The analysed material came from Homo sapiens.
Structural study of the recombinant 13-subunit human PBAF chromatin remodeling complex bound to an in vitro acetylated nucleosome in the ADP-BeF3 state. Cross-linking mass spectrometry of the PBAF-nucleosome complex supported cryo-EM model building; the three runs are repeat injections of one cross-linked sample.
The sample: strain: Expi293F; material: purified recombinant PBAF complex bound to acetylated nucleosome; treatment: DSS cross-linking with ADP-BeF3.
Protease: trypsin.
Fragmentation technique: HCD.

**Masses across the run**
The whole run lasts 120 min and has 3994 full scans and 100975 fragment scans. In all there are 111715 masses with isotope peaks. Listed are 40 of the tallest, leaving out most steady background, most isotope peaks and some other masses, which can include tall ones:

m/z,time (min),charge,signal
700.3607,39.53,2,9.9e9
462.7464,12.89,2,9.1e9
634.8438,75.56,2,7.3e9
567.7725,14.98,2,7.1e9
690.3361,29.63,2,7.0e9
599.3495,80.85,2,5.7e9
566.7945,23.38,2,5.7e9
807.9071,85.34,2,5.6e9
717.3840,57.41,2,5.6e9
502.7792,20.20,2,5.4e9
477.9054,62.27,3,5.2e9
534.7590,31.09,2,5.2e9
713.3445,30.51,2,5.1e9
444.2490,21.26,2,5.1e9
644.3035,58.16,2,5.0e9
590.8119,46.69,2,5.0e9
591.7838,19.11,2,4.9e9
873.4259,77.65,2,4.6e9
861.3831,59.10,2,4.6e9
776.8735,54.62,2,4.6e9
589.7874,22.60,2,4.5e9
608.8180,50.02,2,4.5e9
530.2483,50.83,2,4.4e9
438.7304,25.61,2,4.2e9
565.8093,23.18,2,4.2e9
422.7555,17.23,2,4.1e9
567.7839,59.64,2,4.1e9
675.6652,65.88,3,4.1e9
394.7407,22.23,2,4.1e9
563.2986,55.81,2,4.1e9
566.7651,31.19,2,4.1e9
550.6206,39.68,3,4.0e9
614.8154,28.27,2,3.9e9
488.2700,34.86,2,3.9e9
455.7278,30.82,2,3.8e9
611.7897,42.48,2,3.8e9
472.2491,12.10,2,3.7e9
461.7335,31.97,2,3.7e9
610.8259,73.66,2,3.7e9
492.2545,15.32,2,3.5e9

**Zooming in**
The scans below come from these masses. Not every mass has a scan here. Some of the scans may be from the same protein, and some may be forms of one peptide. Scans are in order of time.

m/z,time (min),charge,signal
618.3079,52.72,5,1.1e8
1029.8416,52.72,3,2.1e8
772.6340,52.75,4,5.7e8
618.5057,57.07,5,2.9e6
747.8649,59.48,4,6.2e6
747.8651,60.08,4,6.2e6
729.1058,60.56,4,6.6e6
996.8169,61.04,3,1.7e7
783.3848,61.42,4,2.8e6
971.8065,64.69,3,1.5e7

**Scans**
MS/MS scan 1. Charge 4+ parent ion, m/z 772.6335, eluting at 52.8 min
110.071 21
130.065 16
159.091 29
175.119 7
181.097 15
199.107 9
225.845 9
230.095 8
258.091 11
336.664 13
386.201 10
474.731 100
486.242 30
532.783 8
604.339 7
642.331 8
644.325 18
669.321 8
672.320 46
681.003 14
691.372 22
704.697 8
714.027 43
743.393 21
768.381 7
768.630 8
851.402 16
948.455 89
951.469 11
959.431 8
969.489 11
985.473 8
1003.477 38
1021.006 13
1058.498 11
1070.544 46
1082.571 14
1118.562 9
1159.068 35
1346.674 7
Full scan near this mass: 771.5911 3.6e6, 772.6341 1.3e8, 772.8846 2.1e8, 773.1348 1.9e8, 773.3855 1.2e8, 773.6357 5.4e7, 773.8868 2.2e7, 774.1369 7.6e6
Assignment: RNSQWVPTLPNSSHHLDAVPC(+57.02)STTINR - secure
Peaks accounted for:
110.07	Imm-H
159.09	Imm-W
175.12	y1
181.10	internal PT-H2O
199.11	internal PT
230.10	internal PC(+57.02)-CO
258.09	internal PC(+57.02)
336.66	b5 2+
386.20	b6 2+
474.73	y8 2+
486.24	b4
532.78	b9-H2O 2+
604.34	y5
644.33	a5
669.32	y18 3+
672.32	b5
681.00	b18 3+
691.37	y6
714.03	b19 3+
768.38	parent-NH3 4+
768.63	parent-NH3 4+ isotope
851.40	y7
948.46	y8
951.47	b8-H2O
969.49	b8
1003.48	y18 2+
1021.01	b18 2+
1070.54	b19 2+
1082.57	b9
1118.56	y10
1159.07	y21 2+
1346.67	y12

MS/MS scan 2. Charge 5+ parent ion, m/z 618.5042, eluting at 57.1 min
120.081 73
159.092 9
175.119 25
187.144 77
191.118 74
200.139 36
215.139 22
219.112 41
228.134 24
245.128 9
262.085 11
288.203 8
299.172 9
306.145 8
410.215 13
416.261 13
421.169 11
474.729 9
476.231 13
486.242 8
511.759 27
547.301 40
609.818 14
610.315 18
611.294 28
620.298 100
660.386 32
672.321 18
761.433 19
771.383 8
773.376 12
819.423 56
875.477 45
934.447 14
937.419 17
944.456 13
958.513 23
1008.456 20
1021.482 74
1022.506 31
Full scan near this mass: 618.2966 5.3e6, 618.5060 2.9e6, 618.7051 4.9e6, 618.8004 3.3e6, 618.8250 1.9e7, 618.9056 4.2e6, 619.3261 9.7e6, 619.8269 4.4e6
Assignment: unknown

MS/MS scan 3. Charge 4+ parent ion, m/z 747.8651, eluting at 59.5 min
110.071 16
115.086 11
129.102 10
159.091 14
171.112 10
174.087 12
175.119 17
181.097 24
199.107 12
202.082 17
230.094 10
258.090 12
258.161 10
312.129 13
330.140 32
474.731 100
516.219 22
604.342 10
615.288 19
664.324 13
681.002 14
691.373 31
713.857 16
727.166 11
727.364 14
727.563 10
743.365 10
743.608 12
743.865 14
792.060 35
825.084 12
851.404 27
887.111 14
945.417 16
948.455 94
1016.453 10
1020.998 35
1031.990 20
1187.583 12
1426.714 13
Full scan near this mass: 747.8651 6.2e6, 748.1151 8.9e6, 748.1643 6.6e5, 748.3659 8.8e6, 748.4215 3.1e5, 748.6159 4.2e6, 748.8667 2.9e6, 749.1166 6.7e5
Assignment: NSQWVPTLPNSSH(+57.02)HLDAVPC(+57.02)STTINR - outside chance / NSQWVPTLPNSSHH(+57.02)LDAVPC(+57.02)STTINR - outside chance / NSQWVPTLPNSSHHLD(+57.02)AVPC(+57.02)STTINR - outside chance
Localization is not certain.
Peaks accounted for, assuming the first:
110.07	Imm-H
159.09	Imm-W
171.11	internal AV
174.09	a2
175.12	y1
181.10	internal PT-H2O
199.11	internal PT
202.08	b2
230.09	internal PC(+57.02)-CO
258.09	internal PC(+57.02)
312.13	b3-H2O
330.14	b3
474.73	y8 2+
516.22	b4
604.34	y5
615.29	b5
681.00	b18 3+
691.37	y6
743.37	parent-H2O 4+
743.61	parent-NH3 4+
743.87	parent-NH3 4+ isotope
792.06	y21 3+
825.08	y22 3+
851.40	y7
887.11	y23 3+
948.46	y8
1021.00	b18 2+
1031.99	y18 2+
1187.58	y21 2+

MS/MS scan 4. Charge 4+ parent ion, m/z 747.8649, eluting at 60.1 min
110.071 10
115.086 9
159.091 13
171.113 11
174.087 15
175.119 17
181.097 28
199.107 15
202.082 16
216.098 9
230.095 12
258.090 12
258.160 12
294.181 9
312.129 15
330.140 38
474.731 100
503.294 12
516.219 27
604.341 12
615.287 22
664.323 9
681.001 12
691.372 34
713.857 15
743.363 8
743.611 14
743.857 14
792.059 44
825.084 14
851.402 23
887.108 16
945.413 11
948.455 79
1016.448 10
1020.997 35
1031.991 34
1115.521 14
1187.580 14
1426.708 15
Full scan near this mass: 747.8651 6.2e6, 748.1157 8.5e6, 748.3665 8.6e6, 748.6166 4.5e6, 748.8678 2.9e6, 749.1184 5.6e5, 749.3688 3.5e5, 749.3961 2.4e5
Assignment: NSQWVPTLPNSSH(+57.02)HLDAVPC(+57.02)STTINR - outside chance / NSQWVPTLPNSSHH(+57.02)LDAVPC(+57.02)STTINR - outside chance / NSQWVPTLPNSSHHLD(+57.02)AVPC(+57.02)STTINR - outside chance
Localization is not certain.
Peaks accounted for, assuming the first:
110.07	Imm-H
159.09	Imm-W
171.11	internal AV
174.09	a2
175.12	y1
181.10	internal PT-H2O
199.11	internal PT
202.08	b2
216.10	internal SQ
230.10	internal PC(+57.02)-CO
258.09	internal PC(+57.02)
312.13	b3-H2O
330.14	b3
474.73	y8 2+
503.29	y4
516.22	b4
604.34	y5
615.29	b5
681.00	b18 3+
691.37	y6
743.36	parent-H2O 4+
743.61	parent-NH3 4+
743.86	parent-NH3 4+ isotope
792.06	y21 3+
825.08	y22 3+
851.40	y7
887.11	y23 3+
948.46	y8
1021.00	b18 2+
1031.99	y18 2+
1187.58	y21 2+

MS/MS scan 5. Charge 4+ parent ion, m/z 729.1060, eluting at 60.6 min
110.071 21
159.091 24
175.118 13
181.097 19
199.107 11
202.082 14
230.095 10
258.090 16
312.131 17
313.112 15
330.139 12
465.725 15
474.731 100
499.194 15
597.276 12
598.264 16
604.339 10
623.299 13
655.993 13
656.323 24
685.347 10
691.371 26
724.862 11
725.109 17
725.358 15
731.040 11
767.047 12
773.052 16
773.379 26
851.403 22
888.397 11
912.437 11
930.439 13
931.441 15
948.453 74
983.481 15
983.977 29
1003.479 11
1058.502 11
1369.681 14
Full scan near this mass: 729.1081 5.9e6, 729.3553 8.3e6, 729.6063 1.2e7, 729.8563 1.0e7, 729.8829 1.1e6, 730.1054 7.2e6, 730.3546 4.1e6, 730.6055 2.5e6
Assignment: NSQWVPT(-18.01)LPNSSHHLDAVPC(+57.02)STTINR - outside chance
Peaks accounted for:
110.07	Imm-H
159.09	Imm-W
175.12	y1
181.10	internal PT(-18.01)
202.08	b2
230.10	internal PC(+57.02)-CO
258.09	internal PC(+57.02)
312.13	b3-H2O
313.11	b3-NH3
330.14	b3
465.73	y8-H2O 2+
474.73	y8 2+
499.19	b4-NH3
597.28	b5-H2O
598.26	b5-NH3
604.34	y5
655.99	b18 3+
656.32	b18 3+ isotope
691.37	y6
767.05	y21 3+
851.40	y7
930.44	y8-H2O
931.44	y8-H2O isotope
948.45	y8
983.48	b18 2+
983.98	b18 2+ isotope
1003.48	y18 2+

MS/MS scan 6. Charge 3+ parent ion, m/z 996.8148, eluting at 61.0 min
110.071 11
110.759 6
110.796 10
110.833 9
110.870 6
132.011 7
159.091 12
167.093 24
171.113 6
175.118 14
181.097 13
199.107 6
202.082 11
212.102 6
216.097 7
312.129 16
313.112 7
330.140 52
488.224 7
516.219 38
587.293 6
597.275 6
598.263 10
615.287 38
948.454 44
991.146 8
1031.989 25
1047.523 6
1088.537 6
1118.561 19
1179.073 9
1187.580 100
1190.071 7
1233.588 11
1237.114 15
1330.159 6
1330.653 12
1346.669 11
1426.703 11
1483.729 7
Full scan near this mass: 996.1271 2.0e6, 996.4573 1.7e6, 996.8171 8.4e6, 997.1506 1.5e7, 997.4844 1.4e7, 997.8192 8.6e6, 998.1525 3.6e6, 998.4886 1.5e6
Against scan 1, the neutral mass is about 99.08 Da lighter. Shared peaks include that scan's y1, y8, y10 and y12.
Assignment: NSQWVPTLPNSSH(+57.02)HLDAVPC(+57.02)STTINR - uncertain / NSQWVPTLPNSSHH(+57.02)LDAVPC(+57.02)STTINR - outside chance
Localization is not certain.
Peaks accounted for, assuming the first:
110.07	Imm-H
159.09	Imm-W
171.11	internal AV
175.12	y1
181.10	internal PT-H2O
199.11	internal PT
202.08	b2
212.10	internal PN
216.10	internal SQ
312.13	b3-H2O
313.11	b3-NH3
330.14	b3
488.22	a4
516.22	b4
587.29	a5
597.28	b5-H2O
598.26	b5-NH3
615.29	b5
948.45	y8
991.15	parent-NH3 3+
1031.99	y18 2+
1047.52	y9
1088.54	y19 2+
1118.56	y10
1179.07	y21-NH3 2+
1187.58	y21 2+
1233.59	y11
1237.11	y22 2+
1330.16	y23 2+
1330.65	y23 2+ isotope
1346.67	y12
1483.73	y13

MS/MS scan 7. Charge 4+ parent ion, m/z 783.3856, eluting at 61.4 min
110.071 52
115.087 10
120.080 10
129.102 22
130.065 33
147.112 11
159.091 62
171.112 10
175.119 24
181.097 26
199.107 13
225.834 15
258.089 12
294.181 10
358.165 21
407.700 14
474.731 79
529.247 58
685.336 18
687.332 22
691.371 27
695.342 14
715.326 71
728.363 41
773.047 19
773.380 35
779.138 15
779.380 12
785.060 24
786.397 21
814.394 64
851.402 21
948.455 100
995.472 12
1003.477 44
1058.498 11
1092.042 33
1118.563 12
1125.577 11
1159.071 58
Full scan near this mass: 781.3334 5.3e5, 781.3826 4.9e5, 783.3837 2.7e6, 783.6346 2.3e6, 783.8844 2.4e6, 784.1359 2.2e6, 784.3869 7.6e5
Assignment: (+43.01)-RNSQWVPTLPNSSHHLDAVPC(+57.02)STTINR - outside chance
Peaks accounted for:
110.07	Imm-H
159.09	Imm-W
171.11	internal AV
175.12	y1
181.10	internal PT-H2O
199.11	internal PT
258.09	internal PC(+57.02)
358.17	b5 2+
407.70	b6 2+
474.73	y8 2+
529.25	b4
687.33	a5
691.37	y6
695.34	b18 3+
715.33	b5
728.36	b19 3+
773.05	y21 3+
773.38	y21 3+ isotope
786.40	a6
814.39	b6
851.40	y7
948.46	y8
995.47	b8-NH3
1003.48	y18 2+
1092.04	b19 2+
1118.56	y10
1125.58	b9
1159.07	y21 2+

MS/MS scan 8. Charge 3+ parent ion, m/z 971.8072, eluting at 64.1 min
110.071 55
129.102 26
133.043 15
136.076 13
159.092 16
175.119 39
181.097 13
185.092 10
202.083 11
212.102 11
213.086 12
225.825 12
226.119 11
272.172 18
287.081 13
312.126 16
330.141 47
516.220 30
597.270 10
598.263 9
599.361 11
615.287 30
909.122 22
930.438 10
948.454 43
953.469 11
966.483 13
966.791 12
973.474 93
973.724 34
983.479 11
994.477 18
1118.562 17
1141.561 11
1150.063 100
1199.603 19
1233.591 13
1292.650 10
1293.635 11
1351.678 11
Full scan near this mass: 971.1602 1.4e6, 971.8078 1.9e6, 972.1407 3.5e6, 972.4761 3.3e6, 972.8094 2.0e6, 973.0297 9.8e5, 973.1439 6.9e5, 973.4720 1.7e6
Assignment: NSQWVPTLPNS(-18.01)SHHLDAVPC(+57.02)STTINR - outside chance / NSQWVPTLPNSS(-18.01)HHLDAVPC(+57.02)STTINR - outside chance
Localization is not certain.
Peaks accounted for, assuming the first:
110.07	Imm-H
133.04	Imm-C(cam)
159.09	Imm-W
175.12	y1
202.08	b2
212.10	internal PN
312.13	b3-H2O
330.14	b3
516.22	b4
597.27	b5-H2O
598.26	b5-NH3
615.29	b5
930.44	y8-H2O
948.45	y8
983.48	b18 2+
994.48	y18 2+
1118.56	y10
1141.56	y21-NH3 2+
1150.06	y21 2+
1199.60	y22 2+
1233.59	y11
1292.65	y23 2+
1293.64	b12

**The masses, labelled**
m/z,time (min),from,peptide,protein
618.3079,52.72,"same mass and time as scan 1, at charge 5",RNSQWVPTLPNSSHHLDAVPC(+57.02)STTINR,SMARCB1
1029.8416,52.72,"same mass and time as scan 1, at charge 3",RNSQWVPTLPNSSHHLDAVPC(+57.02)STTINR,SMARCB1
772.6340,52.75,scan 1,RNSQWVPTLPNSSHHLDAVPC(+57.02)STTINR,SMARCB1
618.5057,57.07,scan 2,unassigned,-
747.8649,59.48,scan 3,NSQWVPTLPNSSH(+57.02)HLDAVPC(+57.02)STTINR (only a guess),"SMARCB1, if the peptide is right"
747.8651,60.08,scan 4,NSQWVPTLPNSSH(+57.02)HLDAVPC(+57.02)STTINR (only a guess),"SMARCB1, if the peptide is right"
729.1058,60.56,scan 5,NSQWVPT(-18.01)LPNSSHHLDAVPC(+57.02)STTINR (only a guess),"SMARCB1, if the peptide is right"
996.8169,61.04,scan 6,NSQWVPTLPNSSH(+57.02)HLDAVPC(+57.02)STTINR (uncertain),"SMARCB1, if the peptide is right"
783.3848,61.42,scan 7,(+43.01)-RNSQWVPTLPNSSHHLDAVPC(+57.02)STTINR (only a guess),"SMARCB1, if the peptide is right"
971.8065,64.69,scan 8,NSQWVPTLPNS(-18.01)SHHLDAVPC(+57.02)STTINR (only a guess),"SMARCB1, if the peptide is right"